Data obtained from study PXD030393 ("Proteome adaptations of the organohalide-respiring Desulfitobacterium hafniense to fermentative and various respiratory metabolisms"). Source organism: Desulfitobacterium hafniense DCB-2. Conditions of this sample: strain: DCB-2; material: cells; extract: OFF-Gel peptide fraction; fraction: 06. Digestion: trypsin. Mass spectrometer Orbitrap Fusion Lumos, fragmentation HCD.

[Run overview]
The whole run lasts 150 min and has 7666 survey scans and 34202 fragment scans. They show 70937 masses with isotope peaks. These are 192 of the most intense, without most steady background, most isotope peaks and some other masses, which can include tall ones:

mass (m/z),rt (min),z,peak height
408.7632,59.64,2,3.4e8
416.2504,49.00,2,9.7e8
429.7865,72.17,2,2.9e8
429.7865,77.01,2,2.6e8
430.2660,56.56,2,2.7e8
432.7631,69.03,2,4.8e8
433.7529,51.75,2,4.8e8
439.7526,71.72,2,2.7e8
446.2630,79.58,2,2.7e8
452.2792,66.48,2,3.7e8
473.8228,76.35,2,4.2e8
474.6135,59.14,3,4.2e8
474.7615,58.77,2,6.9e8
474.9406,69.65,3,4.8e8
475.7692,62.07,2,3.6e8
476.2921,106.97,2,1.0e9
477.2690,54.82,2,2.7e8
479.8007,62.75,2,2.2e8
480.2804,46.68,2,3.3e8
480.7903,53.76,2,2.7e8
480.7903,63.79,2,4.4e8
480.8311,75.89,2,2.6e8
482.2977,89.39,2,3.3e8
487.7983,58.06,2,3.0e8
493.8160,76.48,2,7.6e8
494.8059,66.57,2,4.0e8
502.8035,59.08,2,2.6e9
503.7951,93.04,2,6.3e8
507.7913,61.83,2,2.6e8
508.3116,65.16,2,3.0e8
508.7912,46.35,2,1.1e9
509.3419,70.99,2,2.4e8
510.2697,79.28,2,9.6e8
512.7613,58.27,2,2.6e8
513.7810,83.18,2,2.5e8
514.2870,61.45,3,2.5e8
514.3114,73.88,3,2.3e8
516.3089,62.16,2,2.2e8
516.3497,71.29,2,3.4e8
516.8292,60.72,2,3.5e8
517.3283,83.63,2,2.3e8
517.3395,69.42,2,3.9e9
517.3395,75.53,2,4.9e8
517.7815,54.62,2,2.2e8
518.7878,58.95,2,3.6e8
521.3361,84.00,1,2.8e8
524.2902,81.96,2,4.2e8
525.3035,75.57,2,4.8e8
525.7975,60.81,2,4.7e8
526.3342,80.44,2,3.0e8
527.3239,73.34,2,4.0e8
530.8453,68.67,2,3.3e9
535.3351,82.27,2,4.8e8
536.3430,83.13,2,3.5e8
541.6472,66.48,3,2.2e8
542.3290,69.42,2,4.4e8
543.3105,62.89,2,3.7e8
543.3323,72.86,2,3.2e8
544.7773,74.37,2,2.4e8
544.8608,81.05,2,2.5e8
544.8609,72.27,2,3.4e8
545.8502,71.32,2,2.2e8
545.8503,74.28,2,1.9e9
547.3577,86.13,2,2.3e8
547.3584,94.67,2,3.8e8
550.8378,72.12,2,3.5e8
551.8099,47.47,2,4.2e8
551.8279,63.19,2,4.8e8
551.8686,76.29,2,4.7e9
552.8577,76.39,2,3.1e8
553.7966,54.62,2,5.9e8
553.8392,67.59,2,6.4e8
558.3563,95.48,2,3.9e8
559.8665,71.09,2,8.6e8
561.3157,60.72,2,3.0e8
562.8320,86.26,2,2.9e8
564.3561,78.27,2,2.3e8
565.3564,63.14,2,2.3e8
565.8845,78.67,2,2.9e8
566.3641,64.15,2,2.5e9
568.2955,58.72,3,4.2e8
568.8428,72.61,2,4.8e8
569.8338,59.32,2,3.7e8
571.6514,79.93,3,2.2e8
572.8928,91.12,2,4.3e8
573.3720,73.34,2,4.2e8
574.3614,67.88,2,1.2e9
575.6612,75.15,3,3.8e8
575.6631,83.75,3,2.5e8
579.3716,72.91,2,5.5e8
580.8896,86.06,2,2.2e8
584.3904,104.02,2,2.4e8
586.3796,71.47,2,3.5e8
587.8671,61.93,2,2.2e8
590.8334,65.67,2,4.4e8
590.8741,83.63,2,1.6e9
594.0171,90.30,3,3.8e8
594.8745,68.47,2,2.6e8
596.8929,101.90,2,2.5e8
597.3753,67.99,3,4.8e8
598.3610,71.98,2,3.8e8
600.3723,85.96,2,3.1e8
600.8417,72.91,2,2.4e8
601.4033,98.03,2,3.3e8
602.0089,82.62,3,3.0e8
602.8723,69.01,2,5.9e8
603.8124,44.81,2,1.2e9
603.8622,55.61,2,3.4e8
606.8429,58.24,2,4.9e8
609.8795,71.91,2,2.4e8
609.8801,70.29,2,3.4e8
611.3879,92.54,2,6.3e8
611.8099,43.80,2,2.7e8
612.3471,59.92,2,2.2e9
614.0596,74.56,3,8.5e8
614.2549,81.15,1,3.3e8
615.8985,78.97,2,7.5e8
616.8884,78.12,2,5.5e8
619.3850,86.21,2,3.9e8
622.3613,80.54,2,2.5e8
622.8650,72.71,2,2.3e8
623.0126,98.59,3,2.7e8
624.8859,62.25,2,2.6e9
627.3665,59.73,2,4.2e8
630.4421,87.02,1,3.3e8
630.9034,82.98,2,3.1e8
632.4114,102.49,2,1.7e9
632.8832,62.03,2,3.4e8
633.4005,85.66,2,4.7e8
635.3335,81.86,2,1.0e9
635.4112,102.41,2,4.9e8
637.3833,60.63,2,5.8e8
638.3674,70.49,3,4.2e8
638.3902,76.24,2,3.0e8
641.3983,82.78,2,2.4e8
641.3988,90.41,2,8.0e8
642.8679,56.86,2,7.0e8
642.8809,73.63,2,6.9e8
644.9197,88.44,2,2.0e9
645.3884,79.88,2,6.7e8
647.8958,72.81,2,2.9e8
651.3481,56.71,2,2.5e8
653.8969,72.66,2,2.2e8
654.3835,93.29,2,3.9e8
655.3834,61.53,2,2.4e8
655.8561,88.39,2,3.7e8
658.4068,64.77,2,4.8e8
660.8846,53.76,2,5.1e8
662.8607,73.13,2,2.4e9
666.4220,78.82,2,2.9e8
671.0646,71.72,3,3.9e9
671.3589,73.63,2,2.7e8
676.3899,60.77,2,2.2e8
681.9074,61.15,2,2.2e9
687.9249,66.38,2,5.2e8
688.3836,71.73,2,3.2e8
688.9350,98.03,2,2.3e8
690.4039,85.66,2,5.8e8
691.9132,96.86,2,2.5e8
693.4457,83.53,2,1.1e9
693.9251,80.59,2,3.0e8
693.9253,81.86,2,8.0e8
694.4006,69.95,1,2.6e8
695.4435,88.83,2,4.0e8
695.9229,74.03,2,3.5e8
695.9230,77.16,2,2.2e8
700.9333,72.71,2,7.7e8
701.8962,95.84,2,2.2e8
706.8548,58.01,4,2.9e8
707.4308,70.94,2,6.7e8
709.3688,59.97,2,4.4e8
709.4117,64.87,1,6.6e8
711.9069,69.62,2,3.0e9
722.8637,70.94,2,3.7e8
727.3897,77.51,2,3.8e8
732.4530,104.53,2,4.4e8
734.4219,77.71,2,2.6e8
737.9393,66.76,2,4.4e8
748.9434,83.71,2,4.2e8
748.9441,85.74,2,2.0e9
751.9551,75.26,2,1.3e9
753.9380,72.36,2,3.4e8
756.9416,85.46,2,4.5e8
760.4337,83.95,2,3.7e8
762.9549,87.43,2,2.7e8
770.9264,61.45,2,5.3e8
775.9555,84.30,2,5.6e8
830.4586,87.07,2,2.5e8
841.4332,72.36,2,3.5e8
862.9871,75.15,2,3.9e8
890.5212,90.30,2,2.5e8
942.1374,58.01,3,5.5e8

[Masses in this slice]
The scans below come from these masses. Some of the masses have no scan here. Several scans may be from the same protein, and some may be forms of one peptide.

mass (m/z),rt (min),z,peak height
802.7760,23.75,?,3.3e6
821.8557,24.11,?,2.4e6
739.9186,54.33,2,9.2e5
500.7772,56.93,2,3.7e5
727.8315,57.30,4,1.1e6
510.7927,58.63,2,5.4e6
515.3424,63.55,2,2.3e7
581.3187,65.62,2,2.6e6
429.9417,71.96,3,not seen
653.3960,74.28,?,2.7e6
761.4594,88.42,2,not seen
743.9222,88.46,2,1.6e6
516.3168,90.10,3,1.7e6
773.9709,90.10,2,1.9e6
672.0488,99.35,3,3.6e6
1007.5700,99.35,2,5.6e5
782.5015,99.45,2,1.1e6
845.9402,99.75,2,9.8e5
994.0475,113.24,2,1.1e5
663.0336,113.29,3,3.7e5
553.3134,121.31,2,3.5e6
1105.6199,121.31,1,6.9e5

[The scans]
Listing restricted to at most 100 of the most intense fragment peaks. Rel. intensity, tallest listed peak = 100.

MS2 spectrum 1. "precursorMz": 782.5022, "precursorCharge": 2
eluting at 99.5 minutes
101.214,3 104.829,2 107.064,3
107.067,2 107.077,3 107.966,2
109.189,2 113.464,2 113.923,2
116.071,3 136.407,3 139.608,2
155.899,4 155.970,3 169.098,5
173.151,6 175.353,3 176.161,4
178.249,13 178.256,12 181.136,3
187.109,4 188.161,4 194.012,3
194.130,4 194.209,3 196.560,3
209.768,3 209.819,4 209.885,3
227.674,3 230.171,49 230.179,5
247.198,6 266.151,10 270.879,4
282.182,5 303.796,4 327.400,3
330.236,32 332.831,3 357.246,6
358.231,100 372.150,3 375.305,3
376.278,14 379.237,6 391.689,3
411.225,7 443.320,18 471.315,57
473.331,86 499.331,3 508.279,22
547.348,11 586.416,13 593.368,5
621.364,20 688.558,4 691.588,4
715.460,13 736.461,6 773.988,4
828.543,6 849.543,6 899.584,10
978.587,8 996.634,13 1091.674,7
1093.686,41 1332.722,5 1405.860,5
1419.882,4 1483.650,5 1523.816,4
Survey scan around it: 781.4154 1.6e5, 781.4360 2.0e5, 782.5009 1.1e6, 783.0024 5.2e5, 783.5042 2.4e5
Peaks accounted for:
169.098	internal PA
230.171	cleaved tag
266.151	internal PPA
282.182	internal PAL
330.236	a1
358.231	b1
376.278	y1
379.237	internal LPPA
411.225	internal PALE
443.320	a2
471.315	b2
473.331	y2
508.279	internal PPALE
547.348	y8^2+
586.416	y3
621.364	internal PPALEL
715.460	y4
736.461	b5
773.988	prec-NH3^2+
828.543	y5
849.543	b6
899.584	y6
978.587	b7
996.634	y7
1091.674	b8
1093.686	y8
Hits: {"(tmt)-QLPPALELPK(tmt)": "confident, 99%"}
Protein: NH(3)-dependent NAD(+) synthetase (nadE, B8FWX5)

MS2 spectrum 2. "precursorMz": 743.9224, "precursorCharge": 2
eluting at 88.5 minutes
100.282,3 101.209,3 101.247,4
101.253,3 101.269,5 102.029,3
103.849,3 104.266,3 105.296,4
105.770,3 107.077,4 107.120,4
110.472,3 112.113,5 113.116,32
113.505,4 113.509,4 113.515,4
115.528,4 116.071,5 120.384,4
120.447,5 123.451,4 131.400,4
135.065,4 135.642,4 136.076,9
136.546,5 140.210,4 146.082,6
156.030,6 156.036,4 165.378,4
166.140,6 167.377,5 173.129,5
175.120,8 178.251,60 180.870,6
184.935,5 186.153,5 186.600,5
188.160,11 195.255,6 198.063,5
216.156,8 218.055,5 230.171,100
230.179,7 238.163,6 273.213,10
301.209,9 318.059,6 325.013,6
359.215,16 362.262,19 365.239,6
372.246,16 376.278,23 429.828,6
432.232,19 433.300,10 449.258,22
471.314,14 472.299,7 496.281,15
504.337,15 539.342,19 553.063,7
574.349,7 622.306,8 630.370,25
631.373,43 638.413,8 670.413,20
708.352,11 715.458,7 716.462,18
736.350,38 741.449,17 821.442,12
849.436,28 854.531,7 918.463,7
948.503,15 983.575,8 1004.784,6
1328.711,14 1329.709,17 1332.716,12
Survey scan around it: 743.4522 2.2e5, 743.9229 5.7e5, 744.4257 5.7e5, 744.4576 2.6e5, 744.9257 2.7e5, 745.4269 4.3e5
Peaks accounted for:
136.076	immonium Y
230.171	cleaved tag
376.278	y1
432.232	b2
539.342	y2
622.306	b3
638.413	y3
708.352	a4
736.350	b4
821.442	a5
849.436	b5
948.503	b6
Hits: {"(tmt)-SDW(kyn)NLVYK(tmt)": "fairly confident, 90%"}
Protein: Transcriptional regulator, TetR family (Dhaf_4522, B8FWM5)

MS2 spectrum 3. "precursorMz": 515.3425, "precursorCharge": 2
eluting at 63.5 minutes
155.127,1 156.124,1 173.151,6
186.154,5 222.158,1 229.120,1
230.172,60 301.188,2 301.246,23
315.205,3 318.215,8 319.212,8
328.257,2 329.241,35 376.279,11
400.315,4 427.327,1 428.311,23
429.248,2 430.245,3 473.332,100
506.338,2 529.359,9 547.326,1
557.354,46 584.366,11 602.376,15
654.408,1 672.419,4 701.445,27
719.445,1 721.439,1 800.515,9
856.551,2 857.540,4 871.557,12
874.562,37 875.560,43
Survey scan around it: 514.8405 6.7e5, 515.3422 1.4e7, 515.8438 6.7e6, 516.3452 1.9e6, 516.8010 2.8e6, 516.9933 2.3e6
Peaks accounted for: none made
Hits: unassigned

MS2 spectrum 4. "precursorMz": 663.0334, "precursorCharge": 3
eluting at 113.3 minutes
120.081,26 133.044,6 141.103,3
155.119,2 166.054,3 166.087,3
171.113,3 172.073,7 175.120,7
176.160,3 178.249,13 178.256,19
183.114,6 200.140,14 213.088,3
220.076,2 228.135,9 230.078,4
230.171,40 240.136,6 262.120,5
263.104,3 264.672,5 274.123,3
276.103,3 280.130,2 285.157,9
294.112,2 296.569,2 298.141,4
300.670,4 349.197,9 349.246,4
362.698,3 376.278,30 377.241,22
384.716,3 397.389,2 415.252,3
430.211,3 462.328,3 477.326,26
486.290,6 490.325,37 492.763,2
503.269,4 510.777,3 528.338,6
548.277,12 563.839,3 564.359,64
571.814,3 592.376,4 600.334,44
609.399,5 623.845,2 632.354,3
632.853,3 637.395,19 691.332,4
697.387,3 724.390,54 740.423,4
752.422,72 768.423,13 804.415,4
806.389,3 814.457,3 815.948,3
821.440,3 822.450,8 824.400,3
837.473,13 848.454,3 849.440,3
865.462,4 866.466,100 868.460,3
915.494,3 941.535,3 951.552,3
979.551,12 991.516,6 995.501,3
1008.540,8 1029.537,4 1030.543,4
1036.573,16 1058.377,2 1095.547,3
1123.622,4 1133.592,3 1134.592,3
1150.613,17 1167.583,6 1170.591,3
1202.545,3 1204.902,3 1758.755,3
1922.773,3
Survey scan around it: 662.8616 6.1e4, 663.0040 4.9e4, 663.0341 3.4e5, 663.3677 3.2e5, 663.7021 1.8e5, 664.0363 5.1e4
Peaks accounted for:
120.081	immonium F
133.044	immonium C(cam)
171.113	internal IG
172.073	internal GN
200.140	internal NI-CO
228.135	internal NI
230.078	internal DN
230.171	cleaved tag
263.104	internal FD
274.123	internal LC(cam)
285.157	internal NIG
349.246	a1
362.698	y4^2+
376.278	y1
377.241	b1
462.328	a2
477.326	y2
490.325	b2
564.359	y3
609.399	a3
637.395	b3
724.390	y4
752.422	b4
837.473	y5
848.454	b5-H2O
849.440	b5-NH3
866.466	b5
951.552	a6
979.551	b6
991.516	y7-NH3
1008.540	y7
1036.573	b7
1133.592	b8-NH3
1134.592	b8-NH3 13C
1150.613	b8
Hits: {"(tmt)-FLFDNIGNLC(cam)STK(tmt)": "confident, 99%"}
Protein: ATPase (Dhaf_4450, B8FVQ3)

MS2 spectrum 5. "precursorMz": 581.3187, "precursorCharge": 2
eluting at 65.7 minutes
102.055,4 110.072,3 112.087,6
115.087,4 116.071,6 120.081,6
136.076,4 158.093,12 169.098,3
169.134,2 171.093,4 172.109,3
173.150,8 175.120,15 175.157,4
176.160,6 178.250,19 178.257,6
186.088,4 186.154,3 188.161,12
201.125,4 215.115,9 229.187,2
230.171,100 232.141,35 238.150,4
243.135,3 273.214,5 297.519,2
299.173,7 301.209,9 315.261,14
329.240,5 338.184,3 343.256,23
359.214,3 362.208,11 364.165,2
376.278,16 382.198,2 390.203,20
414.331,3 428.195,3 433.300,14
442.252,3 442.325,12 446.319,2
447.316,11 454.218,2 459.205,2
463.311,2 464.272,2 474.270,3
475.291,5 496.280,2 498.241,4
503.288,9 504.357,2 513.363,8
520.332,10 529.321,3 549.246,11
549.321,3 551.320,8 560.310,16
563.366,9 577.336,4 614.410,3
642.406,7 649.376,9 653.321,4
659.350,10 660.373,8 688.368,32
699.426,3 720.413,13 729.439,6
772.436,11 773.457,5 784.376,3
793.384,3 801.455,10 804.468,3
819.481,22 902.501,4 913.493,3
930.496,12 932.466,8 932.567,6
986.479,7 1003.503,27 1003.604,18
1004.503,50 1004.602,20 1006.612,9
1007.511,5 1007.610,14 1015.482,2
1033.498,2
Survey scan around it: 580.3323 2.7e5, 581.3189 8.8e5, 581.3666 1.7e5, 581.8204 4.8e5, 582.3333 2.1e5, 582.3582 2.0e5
Peaks accounted for:
102.055	immonium E
112.087	immonium R-NH3
158.093	y1-NH3
175.120	y1
215.115	y2-NH3
230.171	cleaved tag
232.141	y2
299.173	internal IGQ
362.208	a1
390.203	b1
474.270	y4
475.291	a2
503.288	b2
560.310	b3
659.350	y6
660.373	a4
688.368	b4
772.436	y7
773.457	a5
801.455	b5
902.501	a6
930.496	b6
Hits: {"(tmt)-C(cam)IGQLEGR": "confident, 99%"}
Protein: Amidophosphoribosyltransferase (purF, B8FP02)

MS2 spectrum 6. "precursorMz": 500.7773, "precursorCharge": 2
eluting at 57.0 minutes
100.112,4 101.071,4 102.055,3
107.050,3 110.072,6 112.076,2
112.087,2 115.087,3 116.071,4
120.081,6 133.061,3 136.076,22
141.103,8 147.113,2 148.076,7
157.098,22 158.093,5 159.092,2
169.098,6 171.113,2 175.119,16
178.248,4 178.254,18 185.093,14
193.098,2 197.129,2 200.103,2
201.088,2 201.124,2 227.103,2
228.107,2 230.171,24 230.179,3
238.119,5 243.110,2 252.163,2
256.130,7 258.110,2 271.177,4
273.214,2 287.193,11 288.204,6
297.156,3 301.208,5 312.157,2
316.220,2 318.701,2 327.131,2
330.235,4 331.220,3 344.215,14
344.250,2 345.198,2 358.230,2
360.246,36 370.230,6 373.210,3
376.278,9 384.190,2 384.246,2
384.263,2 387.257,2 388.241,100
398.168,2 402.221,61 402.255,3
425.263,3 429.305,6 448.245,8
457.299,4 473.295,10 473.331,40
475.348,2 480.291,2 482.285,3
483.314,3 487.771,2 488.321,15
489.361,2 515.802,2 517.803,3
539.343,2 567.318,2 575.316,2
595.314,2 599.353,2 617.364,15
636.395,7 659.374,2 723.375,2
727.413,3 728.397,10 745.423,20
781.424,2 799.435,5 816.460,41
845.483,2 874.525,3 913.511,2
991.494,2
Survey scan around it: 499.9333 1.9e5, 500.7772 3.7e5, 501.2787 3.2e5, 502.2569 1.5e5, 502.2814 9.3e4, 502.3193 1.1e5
Peaks accounted for:
101.071	immonium Q
102.055	immonium E
112.087	immonium R-NH3
157.098	a2
158.093	y1-NH3
175.119	y1
185.093	b2
238.119	b3-H2O
256.130	b3
271.177	y2-NH3
288.204	y2
297.156	internal PAQ
384.190	b4
384.263	y3-NH3
488.321	y4
599.353	y5-H2O
617.364	y5
727.413	y6-H2O
728.397	y6-NH3
745.423	y6
799.435	y7-NH3
816.460	y7
913.511	y8
Hits: {"SPAQESLLR": "confident, 99%"}
Protein: Cobyrinate a,c-diamide synthase (cbiA, B8G244)

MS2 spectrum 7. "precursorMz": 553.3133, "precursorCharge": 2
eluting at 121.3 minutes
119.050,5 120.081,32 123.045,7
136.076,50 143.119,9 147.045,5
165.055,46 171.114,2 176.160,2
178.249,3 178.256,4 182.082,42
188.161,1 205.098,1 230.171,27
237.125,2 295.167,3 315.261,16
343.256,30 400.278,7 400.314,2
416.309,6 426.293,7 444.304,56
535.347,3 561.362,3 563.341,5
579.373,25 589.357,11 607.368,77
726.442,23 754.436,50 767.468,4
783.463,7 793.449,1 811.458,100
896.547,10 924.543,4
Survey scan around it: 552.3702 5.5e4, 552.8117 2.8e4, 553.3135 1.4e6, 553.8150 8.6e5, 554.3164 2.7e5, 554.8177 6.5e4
Peaks accounted for:
120.081	immonium F
136.076	immonium Y
143.119	internal GL-CO
171.114	internal GL
182.082	y1
205.098	internal FG
230.171	cleaved tag
295.167	y2
315.261	a1
343.256	b1
416.309	a2
426.293	b2-H2O
444.304	b2
579.373	a3
589.357	b3-H2O
607.368	b3
726.442	a4
754.436	b4
783.463	a5
793.449	b5-H2O
811.458	b5
896.547	a6
924.543	b6
Hits: {"(tmt)-LTYFGLY": "confident, 99%"}
Protein: Amidophosphoribosyltransferase (purF, B8FP02)

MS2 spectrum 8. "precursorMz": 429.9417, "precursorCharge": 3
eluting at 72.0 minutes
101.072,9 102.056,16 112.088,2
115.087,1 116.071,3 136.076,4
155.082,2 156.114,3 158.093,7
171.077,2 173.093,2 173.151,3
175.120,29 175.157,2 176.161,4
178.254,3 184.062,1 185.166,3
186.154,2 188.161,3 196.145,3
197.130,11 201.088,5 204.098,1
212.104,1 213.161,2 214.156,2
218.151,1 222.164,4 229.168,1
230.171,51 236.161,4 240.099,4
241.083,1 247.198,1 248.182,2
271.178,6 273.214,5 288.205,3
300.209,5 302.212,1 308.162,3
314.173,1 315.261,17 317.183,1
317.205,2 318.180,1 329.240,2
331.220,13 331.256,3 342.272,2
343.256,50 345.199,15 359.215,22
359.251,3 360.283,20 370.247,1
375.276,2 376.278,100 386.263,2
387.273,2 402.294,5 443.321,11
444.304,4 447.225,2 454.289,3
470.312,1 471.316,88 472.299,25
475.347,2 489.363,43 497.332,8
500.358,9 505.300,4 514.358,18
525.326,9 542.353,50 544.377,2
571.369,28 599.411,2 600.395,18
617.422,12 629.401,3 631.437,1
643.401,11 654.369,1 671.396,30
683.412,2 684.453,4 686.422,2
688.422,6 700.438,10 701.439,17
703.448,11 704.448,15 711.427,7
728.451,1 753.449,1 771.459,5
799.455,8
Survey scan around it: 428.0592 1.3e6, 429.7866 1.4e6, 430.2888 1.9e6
Peaks accounted for:
101.072	immonium Q
102.056	immonium E
173.093	internal AE-CO
201.088	internal AE
230.171	cleaved tag
315.261	a1
343.256	b1
359.251	y1-NH3
376.278	y1
443.321	a2
454.289	b2-NH3
471.316	b2
489.363	y2
514.358	a3
525.326	b3-NH3
542.353	b3
599.411	y3-H2O
600.395	y3-NH3
617.422	y3
643.401	a4
654.369	b4-NH3
671.396	b4
728.451	y4-H2O
771.459	a5
799.455	b5
Hits: {"(tmt)-LQAEQIK(tmt)": "confident, 98%"}
Protein: ATP synthase subunit b (atpF, Q24MN7)

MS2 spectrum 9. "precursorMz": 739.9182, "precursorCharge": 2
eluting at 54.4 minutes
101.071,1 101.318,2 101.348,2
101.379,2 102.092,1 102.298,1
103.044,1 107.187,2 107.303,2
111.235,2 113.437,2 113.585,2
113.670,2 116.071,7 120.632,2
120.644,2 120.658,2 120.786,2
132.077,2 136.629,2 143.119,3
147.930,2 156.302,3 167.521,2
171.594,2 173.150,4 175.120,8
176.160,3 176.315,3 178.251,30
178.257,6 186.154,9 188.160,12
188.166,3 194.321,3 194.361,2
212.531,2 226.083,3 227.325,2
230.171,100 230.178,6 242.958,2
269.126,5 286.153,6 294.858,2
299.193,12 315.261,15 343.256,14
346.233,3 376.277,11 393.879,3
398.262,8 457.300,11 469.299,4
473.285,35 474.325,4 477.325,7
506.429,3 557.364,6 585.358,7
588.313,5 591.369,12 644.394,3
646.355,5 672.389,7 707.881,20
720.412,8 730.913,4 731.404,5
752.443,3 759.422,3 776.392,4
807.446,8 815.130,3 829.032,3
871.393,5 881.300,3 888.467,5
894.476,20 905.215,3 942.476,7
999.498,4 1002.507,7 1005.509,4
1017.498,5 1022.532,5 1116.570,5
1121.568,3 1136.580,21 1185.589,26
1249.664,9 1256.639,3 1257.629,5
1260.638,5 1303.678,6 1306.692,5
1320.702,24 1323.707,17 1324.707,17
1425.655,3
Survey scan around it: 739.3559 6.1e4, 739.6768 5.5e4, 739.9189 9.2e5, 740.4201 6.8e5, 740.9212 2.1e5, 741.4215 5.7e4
Peaks accounted for:
101.071	immonium Q
230.171	cleaved tag
315.261	a1
343.256	b1
376.277	y1
457.300	b2
477.325	y2
557.364	a3
585.358	b3
591.369	y3
644.394	a4
672.389	b4
720.412	y4
730.913	prec-H2O^2+
731.404	prec-NH3^2+
759.422	b5
807.446	y5
888.467	b6
894.476	y6
1002.507	b7
1005.509	y7-NH3
1022.532	y7
1136.580	y8
Hits: {"(tmt)-INQSSENTK(tmt)": "confident, 99%"}
Protein: Methyl-accepting chemotaxis sensory transducer with Cache sensor (Dhaf_3311, B8G2H9)

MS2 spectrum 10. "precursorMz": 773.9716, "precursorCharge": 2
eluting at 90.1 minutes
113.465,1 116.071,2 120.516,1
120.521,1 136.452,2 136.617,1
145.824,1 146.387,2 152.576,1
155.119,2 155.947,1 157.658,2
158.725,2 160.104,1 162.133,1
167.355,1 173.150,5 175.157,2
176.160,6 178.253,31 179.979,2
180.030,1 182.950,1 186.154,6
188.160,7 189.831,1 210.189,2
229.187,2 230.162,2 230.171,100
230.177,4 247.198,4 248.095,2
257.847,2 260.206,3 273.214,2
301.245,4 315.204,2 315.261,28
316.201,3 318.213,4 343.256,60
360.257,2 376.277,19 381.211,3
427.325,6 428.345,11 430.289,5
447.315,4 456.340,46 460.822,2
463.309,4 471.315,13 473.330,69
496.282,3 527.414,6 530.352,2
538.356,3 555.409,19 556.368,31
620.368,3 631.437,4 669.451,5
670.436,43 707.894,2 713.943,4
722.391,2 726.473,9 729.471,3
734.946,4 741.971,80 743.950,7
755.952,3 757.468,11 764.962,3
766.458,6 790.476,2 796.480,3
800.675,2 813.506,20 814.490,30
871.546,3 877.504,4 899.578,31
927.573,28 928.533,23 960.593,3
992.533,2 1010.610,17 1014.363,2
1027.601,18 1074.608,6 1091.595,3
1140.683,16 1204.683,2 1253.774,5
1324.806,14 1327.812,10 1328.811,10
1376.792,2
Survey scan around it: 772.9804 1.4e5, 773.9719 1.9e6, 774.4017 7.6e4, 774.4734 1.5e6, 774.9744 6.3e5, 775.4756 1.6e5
Peaks accounted for:
230.171	cleaved tag
315.261	a1
343.256	b1
376.277	y1
428.345	a2
456.340	b2
473.330	y2
527.414	a3
555.409	b3
556.368	y3-CH4SO
620.368	y3
669.451	y4-CH4SO
670.436	b4
726.473	y5-CH4SO
729.471	a5
741.971	prec-CH4SO^2+
757.468	b5
764.962	prec-H2O^2+
790.476	y5
796.480	b6-H2O
813.506	y6-CH4SO
814.490	b6
877.504	y6
899.578	a7
927.573	b7
928.533	y7-CH4SO
992.533	y7
1010.610	b8-CH4SO
1027.601	y8-CH4SO
1074.608	b8
1091.595	y8
1140.683	y9-CH4SO
1204.683	y9
Hits: {"(tmt)-LIVDSGIM(ox)PK(tmt)": "confident, 99%"}
Protein: phospholipase D (Dhaf_2987, B8FYT7)

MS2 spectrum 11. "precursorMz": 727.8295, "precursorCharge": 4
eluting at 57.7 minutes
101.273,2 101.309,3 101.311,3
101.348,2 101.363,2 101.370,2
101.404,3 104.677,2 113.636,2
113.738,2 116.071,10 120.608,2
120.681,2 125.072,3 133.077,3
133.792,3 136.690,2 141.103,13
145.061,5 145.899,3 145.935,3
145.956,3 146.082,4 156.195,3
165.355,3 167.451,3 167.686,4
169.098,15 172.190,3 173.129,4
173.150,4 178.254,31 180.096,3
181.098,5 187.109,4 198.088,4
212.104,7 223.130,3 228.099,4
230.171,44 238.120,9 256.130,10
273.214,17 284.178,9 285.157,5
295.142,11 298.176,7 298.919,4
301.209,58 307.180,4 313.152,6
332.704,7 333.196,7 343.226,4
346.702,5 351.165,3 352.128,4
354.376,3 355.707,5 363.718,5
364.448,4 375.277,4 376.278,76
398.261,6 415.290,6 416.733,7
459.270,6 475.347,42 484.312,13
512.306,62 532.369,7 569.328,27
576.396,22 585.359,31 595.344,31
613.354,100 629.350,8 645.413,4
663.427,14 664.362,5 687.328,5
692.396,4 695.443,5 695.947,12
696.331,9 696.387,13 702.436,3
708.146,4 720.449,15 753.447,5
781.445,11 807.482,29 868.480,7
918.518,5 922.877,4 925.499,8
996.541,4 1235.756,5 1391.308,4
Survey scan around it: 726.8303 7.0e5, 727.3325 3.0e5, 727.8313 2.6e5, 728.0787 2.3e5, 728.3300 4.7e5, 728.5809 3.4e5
Peaks accounted for: none made
Hits: not identified

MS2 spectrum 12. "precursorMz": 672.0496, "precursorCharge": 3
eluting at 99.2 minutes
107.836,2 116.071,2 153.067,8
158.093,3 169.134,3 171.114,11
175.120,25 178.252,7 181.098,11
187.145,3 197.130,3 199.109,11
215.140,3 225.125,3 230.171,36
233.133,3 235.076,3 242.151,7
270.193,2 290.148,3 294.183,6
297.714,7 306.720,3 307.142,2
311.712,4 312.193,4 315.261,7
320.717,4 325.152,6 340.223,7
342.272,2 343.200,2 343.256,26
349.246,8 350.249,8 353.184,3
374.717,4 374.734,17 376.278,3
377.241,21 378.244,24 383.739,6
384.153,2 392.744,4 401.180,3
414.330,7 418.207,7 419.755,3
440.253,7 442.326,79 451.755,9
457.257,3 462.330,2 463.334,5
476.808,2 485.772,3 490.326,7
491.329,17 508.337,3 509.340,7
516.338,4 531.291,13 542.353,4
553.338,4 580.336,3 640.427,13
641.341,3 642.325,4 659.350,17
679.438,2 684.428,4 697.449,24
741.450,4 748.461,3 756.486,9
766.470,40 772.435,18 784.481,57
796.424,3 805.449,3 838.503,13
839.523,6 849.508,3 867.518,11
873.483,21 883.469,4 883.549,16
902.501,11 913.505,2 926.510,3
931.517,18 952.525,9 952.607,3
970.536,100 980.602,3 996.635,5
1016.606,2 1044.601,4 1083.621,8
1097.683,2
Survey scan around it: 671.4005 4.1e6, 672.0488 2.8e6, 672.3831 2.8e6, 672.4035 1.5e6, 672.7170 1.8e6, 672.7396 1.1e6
Peaks accounted for:
158.093	y1-NH3
169.134	internal VP-CO
171.114	internal PT-CO
175.120	y1
181.098	internal PT-H2O
187.145	internal TI-CO
197.130	internal VP
199.109	internal PT
215.140	internal TI
230.171	cleaved tag
235.076	internal SM(ox)
242.151	internal IQ
290.148	y2
294.183	internal LPT-H2O
312.193	internal LPT
315.261	a1
343.200	internal TIQ
343.256	b1
401.180	y3-NH3
414.330	a2
418.207	y3
440.253	internal PTIQ
442.326	b2
485.772	y8^2+
531.291	y4
553.338	internal PTIQL
640.427	b4
641.341	y5-H2O
642.325	y5-NH3
659.350	y5
679.438	b5-H2O
697.449	b5
756.486	a6
766.470	b6-H2O
772.435	y6
784.481	b6
867.518	b7-CH4SO
873.483	y7
913.505	b7-H2O
931.517	b7
952.525	y8-H2O
970.536	y8
980.602	b8-CH4SO
1016.606	a8
1044.601	b8
1083.621	y9
Hits: {"(tmt)-LVPTGSM(ox)LPTIQLQDR": "fairly confident, 85%", "(tmt)-IVPTGSM(ox)LPTIQLQDR": "doubtful, 10%"}
Leucine and isoleucine cannot be told apart here.
Protein: Signal peptidase I (Dhaf_2722, B8FWD6)

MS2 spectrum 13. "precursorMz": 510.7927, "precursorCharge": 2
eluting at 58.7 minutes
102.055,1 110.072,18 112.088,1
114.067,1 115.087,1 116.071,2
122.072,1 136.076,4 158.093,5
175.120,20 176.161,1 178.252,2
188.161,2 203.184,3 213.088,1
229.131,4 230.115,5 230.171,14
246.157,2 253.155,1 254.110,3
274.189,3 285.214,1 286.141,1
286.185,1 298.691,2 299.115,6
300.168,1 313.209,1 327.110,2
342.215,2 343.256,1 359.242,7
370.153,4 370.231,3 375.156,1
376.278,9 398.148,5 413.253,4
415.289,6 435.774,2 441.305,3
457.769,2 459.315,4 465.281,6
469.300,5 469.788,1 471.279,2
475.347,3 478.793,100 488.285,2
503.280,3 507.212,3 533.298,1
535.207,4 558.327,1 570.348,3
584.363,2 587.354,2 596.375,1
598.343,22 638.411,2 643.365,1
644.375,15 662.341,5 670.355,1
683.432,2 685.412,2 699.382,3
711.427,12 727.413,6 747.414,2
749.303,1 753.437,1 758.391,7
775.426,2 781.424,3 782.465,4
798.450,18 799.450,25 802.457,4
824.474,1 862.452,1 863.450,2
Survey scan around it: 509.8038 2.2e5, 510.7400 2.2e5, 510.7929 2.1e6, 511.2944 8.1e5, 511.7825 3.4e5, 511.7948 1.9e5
Peaks accounted for:
102.055	immonium E
112.088	immonium R-NH3
158.093	y1-NH3
175.120	y1
229.131	y2-NH3
230.171	cleaved tag
246.157	y2
342.215	y3-NH3
359.242	y3
370.231	b2-CH4SO
469.300	b3-CH4SO
478.793	prec-CH4SO^2+
488.285	y4
533.298	b3
587.354	y5
598.343	b4-CH4SO
644.375	y6
662.341	b4
711.427	b5-CH4SO
775.426	b5
782.465	b6-CH4SO
Hits: {"(tmt)-M(ox)GVELAR": "fairly confident, 90%"}
Protein: Amidophosphoribosyltransferase (purF, B8FP02)

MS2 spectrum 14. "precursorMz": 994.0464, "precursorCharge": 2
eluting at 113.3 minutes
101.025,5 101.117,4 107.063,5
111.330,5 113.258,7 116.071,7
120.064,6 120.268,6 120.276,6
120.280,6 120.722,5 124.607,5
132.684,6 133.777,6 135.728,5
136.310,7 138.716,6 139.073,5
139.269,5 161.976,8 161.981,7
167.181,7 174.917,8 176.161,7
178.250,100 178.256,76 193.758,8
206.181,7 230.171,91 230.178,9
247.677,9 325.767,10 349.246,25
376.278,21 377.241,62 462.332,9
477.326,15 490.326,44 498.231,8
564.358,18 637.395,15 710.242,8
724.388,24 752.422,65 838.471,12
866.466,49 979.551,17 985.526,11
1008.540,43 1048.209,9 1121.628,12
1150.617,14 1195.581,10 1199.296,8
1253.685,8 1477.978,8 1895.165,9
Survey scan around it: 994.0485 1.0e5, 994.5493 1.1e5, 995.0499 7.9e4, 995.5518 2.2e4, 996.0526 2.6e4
The same neutral mass as scan 4, at another charge and at about the same time. The peaks in common include that scan's b5, b6, b8, y1, y2, y3, y4 and y7.
Peaks accounted for:
230.171	cleaved tag
349.246	a1
376.278	y1
377.241	b1
462.332	a2
477.326	y2
490.326	b2
564.358	y3
637.395	b3
724.388	y4
752.422	b4
838.471	a5
866.466	b5
979.551	b6
985.526	prec-NH3^2+
1008.540	y7
1121.628	y8
1150.617	b8
Hits: {"(tmt)-FLFDNIGNLC(cam)STK(tmt)": "confident, 99%"}
Protein: ATPase (Dhaf_4450, B8FVQ3)

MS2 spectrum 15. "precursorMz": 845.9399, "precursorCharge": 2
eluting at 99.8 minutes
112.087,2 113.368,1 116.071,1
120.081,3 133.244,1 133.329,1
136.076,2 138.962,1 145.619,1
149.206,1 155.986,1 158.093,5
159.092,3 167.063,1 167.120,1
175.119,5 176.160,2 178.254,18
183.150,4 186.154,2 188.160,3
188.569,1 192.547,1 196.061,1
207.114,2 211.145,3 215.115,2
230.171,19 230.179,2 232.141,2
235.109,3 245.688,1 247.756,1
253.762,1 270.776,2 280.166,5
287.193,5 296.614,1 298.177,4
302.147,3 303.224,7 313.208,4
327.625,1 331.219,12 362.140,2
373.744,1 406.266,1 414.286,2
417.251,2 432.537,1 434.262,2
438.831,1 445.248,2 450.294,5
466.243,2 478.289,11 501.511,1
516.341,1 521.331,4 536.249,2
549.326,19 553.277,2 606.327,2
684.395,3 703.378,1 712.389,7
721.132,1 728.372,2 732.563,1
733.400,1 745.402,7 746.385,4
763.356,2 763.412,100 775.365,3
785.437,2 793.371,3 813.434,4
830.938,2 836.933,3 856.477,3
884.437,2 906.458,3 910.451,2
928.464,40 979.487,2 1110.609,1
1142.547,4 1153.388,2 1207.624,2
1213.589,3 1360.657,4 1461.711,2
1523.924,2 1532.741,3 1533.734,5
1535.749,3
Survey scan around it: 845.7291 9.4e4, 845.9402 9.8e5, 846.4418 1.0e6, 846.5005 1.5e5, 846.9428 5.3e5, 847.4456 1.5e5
Peaks accounted for:
112.087	immonium R-NH3
120.081	immonium F
136.076	immonium Y
158.093	y1-NH3
175.119	y1
183.150	internal PL-CO
207.114	internal AY-CO
211.145	internal PL
215.115	y2-NH3
230.171	cleaved tag
232.141	y2
235.109	internal AY
280.166	internal PLS-H2O
298.177	internal PLS
302.147	y3-NH3
303.224	a1
331.219	b1
445.248	internal PLSF
450.294	a2
466.243	y4
478.289	b2
521.331	a3
536.249	y5-NH3
549.326	b3
553.277	y5
684.395	a4
712.389	b4
745.402	y7-H2O
746.385	y7-NH3
763.412	y7
785.437	a5
813.434	b5
836.933	prec-H2O^2+
910.451	b6-H2O
928.464	b6
979.487	y9
1142.547	y10
1207.624	b9-H2O
1213.589	y11
1360.657	y12
Hits: {"(tmt)-TFAYTDPLSFSGR": "confident, 99%"}
Protein: Phosphonate ABC transporter, periplasmic phosphonate-binding protein (Dhaf_1232, B8G174)

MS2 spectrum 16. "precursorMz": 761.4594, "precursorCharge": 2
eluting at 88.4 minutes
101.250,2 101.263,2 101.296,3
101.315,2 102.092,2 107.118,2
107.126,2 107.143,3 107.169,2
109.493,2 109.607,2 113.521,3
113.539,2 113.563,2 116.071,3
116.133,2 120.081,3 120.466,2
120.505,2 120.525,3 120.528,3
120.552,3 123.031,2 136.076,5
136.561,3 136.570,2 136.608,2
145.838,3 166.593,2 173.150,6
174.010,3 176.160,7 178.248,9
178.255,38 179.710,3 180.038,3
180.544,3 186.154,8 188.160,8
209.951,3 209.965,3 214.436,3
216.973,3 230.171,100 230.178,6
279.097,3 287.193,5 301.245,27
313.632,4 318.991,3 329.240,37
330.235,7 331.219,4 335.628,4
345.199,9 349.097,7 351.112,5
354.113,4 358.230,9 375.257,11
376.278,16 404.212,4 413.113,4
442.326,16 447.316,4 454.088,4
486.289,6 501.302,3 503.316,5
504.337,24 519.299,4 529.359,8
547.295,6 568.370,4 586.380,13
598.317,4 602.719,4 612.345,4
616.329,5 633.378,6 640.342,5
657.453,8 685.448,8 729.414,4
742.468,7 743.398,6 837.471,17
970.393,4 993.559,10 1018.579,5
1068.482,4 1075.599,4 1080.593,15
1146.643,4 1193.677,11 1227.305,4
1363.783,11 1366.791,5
Peaks accounted for:
120.081	immonium F
230.171	cleaved tag
301.245	a1
329.240	b1
376.278	y1
442.326	b2
447.316	y2
504.337	y3
529.359	b3
568.370	b4-H2O
586.380	b4
633.378	y4
657.453	a5
685.448	b5
742.468	b6
837.471	y6
993.559	y8
1018.579	b8
1075.599	b9
1080.593	y9
1146.643	b10
1193.677	y10
Hits: {"(tmt)-VISGVGFEGAK(tmt)": "confident, 99%"}
Protein: Transcriptional regulator, TetR family (Dhaf_4522, B8FWM5)

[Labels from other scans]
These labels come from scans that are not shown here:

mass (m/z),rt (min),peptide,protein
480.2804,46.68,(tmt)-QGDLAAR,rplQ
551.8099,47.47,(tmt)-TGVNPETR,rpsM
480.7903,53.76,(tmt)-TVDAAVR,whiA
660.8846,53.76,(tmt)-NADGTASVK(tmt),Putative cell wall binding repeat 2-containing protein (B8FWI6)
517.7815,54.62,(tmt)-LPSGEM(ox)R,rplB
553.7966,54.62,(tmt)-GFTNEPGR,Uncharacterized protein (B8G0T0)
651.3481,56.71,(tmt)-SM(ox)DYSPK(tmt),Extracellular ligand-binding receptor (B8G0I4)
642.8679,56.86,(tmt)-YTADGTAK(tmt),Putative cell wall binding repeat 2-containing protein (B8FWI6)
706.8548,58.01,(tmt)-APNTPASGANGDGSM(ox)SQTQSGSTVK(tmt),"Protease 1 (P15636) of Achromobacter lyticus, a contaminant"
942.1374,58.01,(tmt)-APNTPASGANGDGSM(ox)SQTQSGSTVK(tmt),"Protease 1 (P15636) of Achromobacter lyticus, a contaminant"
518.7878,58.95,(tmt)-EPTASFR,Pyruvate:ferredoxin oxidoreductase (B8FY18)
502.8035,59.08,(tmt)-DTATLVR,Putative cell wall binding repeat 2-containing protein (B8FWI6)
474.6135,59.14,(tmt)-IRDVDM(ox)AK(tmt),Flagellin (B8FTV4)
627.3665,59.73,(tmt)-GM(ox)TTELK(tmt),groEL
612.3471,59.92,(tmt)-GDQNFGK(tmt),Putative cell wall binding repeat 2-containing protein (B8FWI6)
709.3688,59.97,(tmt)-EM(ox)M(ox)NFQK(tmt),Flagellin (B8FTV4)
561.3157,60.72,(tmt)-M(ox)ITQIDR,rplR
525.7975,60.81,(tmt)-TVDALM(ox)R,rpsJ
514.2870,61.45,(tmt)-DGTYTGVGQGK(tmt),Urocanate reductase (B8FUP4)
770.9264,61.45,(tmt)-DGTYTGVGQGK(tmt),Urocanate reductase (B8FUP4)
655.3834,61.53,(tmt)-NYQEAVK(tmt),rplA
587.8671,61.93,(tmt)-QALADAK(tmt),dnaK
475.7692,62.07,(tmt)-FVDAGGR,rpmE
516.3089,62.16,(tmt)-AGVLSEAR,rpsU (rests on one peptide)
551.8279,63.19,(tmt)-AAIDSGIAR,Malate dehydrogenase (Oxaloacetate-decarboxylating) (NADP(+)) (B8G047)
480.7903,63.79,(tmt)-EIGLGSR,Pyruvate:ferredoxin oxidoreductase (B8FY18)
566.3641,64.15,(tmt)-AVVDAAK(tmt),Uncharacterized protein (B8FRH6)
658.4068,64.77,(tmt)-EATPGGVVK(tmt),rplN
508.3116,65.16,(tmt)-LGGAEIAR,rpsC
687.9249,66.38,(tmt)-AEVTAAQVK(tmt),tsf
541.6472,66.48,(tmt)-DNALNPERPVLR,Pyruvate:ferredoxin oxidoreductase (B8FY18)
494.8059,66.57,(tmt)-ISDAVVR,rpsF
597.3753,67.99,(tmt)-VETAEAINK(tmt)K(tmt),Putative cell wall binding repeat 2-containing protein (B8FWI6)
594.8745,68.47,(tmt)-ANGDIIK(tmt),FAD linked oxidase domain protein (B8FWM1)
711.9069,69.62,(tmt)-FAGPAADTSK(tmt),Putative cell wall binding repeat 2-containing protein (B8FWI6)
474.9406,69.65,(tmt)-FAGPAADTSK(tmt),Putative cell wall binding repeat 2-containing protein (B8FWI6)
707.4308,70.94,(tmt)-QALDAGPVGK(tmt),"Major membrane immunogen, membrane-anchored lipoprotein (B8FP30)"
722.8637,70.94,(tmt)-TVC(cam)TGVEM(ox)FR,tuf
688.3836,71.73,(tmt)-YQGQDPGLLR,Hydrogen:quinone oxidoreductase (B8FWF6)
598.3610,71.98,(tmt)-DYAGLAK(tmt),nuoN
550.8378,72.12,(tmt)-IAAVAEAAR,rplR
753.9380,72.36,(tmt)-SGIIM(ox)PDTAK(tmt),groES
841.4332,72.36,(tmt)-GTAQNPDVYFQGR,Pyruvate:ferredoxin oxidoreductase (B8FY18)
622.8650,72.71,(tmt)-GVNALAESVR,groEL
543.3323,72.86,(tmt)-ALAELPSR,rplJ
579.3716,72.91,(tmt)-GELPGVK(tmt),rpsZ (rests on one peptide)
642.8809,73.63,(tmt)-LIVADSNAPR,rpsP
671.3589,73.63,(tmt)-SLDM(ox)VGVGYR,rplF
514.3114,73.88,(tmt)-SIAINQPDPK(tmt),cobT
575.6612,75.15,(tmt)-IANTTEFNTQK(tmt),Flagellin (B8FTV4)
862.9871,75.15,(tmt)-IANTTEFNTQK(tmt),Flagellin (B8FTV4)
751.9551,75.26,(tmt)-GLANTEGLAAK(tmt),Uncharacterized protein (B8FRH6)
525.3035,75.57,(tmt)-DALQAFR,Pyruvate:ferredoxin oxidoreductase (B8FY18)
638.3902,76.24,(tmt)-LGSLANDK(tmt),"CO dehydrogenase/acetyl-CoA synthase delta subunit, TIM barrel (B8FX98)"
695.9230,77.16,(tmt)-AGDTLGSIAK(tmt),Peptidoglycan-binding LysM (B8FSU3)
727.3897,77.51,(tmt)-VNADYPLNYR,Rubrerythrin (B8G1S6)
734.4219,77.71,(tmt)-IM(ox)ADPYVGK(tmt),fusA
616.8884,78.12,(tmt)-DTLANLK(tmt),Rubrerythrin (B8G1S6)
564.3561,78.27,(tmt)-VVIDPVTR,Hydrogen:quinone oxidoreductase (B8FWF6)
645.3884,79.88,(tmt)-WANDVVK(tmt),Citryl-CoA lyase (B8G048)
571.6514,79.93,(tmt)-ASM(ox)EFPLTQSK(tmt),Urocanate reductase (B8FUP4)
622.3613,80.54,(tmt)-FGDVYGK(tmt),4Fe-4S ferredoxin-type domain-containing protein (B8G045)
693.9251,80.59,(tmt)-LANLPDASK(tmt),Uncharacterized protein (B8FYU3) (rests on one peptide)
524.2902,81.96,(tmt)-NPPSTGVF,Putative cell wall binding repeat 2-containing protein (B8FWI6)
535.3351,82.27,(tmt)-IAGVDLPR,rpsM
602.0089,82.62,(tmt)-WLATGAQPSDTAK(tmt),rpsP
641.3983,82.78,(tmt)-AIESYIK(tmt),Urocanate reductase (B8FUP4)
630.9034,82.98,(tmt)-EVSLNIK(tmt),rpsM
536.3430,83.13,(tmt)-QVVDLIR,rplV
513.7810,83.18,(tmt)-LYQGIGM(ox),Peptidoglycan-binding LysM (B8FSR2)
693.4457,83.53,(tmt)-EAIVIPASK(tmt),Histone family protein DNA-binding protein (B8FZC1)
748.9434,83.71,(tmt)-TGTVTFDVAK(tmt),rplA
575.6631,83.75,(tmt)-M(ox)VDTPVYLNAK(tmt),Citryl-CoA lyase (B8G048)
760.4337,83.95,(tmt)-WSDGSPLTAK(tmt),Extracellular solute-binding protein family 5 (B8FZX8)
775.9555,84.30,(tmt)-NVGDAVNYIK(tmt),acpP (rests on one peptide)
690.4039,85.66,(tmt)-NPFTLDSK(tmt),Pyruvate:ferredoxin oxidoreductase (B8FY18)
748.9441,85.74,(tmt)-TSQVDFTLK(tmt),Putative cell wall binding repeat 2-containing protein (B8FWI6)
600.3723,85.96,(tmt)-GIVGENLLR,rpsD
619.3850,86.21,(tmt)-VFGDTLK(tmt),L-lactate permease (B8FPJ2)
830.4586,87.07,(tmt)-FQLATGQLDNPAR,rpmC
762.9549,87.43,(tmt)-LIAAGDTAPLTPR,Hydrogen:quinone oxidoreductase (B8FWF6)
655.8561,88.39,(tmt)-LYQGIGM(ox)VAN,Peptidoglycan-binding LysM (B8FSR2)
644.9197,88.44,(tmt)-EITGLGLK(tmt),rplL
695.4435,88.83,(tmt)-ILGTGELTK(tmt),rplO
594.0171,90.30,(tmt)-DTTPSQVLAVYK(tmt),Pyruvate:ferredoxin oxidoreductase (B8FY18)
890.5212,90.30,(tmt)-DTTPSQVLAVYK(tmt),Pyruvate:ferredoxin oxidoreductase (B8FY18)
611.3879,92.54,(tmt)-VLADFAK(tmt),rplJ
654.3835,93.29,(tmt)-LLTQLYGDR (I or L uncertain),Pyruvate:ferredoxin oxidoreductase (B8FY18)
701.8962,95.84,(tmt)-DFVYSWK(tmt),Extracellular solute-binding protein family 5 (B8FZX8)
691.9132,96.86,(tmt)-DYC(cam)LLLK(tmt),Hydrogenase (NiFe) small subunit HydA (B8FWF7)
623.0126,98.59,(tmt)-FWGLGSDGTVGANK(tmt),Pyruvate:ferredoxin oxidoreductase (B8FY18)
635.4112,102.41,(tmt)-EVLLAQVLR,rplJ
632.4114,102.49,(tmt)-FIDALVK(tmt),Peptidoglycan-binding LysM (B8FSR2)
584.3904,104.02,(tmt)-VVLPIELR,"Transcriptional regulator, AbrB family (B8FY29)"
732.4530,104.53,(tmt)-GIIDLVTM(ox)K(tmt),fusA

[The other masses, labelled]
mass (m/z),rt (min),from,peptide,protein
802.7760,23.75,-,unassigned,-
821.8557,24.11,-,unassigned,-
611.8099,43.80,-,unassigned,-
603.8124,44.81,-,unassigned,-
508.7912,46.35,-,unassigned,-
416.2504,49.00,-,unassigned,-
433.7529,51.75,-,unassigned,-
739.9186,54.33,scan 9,(tmt)-INQSSENTK(tmt),Methyl-accepting chemotaxis sensory transducer with Cache sensor (B8G2H9)
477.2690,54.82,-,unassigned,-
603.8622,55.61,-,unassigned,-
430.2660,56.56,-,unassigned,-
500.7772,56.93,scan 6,SPAQESLLR,cbiA
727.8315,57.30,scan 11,unassigned,-
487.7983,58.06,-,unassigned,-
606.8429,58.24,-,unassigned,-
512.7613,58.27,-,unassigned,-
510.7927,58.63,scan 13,(tmt)-M(ox)GVELAR,purF
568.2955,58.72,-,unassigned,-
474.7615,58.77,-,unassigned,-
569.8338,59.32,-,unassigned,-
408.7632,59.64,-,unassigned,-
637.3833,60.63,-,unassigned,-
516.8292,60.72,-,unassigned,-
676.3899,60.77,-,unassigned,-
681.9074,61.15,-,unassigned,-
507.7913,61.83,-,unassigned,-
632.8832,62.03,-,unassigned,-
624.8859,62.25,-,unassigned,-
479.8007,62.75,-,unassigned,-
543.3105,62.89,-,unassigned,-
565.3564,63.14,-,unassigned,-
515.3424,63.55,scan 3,unassigned,-
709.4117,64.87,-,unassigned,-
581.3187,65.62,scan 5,(tmt)-C(cam)IGQLEGR,purF
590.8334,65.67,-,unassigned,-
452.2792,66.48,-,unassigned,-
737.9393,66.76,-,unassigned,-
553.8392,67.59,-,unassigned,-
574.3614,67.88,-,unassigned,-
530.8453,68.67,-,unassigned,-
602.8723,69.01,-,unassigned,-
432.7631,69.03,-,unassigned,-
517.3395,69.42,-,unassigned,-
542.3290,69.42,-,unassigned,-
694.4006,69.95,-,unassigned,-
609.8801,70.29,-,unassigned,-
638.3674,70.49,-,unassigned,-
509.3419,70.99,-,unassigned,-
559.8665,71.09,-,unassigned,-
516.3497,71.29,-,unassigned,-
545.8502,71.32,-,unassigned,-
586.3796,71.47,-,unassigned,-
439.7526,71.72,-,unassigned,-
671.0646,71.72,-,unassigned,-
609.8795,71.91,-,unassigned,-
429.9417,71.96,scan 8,(tmt)-LQAEQIK(tmt),atpF
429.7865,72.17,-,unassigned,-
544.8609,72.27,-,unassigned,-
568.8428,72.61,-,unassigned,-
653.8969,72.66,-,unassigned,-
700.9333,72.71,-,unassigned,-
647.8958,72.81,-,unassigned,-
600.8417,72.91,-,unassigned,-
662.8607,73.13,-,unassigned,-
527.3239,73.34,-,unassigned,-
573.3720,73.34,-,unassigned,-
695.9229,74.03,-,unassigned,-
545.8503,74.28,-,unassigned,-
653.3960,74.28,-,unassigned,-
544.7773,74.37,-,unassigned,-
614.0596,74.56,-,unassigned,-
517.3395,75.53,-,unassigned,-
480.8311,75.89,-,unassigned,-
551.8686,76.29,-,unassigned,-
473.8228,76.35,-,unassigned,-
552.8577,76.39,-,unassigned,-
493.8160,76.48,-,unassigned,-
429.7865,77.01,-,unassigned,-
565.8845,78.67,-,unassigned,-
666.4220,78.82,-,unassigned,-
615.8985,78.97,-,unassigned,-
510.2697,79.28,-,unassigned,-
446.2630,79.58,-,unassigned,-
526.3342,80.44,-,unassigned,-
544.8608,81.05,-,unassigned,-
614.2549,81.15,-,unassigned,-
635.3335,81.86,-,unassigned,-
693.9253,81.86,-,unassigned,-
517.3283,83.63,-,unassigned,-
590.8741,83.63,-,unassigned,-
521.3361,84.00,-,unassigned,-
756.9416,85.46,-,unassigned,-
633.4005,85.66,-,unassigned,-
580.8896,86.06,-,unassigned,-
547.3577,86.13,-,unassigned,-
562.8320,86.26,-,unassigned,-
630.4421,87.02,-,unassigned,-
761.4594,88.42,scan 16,(tmt)-VISGVGFEGAK(tmt),"Transcriptional regulator, TetR family (B8FWM5)"
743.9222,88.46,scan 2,(tmt)-SDW(kyn)NLVYK(tmt),"Transcriptional regulator, TetR family (B8FWM5)"
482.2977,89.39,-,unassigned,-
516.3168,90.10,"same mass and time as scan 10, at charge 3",(tmt)-LIVDSGIM(ox)PK(tmt),phospholipase D (B8FYT7)
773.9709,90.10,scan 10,(tmt)-LIVDSGIM(ox)PK(tmt),phospholipase D (B8FYT7)
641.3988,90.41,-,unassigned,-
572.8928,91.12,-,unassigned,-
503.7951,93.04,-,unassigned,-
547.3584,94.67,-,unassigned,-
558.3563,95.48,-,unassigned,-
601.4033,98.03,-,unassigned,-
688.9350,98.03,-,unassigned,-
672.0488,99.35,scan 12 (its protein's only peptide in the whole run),(tmt)-LVPTGSM(ox)LPTIQLQDR,Signal peptidase I (B8FWD6) (rests on one peptide)
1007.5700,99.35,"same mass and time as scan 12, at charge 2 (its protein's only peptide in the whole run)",(tmt)-LVPTGSM(ox)LPTIQLQDR,Signal peptidase I (B8FWD6) (rests on one peptide)
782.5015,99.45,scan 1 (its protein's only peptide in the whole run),(tmt)-QLPPALELPK(tmt),nadE (rests on one peptide)
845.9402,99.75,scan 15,(tmt)-TFAYTDPLSFSGR,"Phosphonate ABC transporter, periplasmic phosphonate-binding protein (B8G174)"
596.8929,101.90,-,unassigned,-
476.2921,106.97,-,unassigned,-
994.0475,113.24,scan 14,(tmt)-FLFDNIGNLC(cam)STK(tmt),ATPase (B8FVQ3)
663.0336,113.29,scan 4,(tmt)-FLFDNIGNLC(cam)STK(tmt),ATPase (B8FVQ3)
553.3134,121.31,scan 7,(tmt)-LTYFGLY,purF
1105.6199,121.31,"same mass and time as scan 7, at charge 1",(tmt)-LTYFGLY,purF

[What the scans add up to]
- Scans 2 and 16: 2 peptides of Transcriptional regulator, TetR family (Dhaf_4522, B8FWM5). These scans cover residues 17-27 and 119-126 of its 191 residues.
- Scans 5, 7 and 13: 3 peptides of Amidophosphoribosyltransferase (purF, B8FP02). These scans cover residues 28-34, 195-202 and 276-282 of its 472 residues.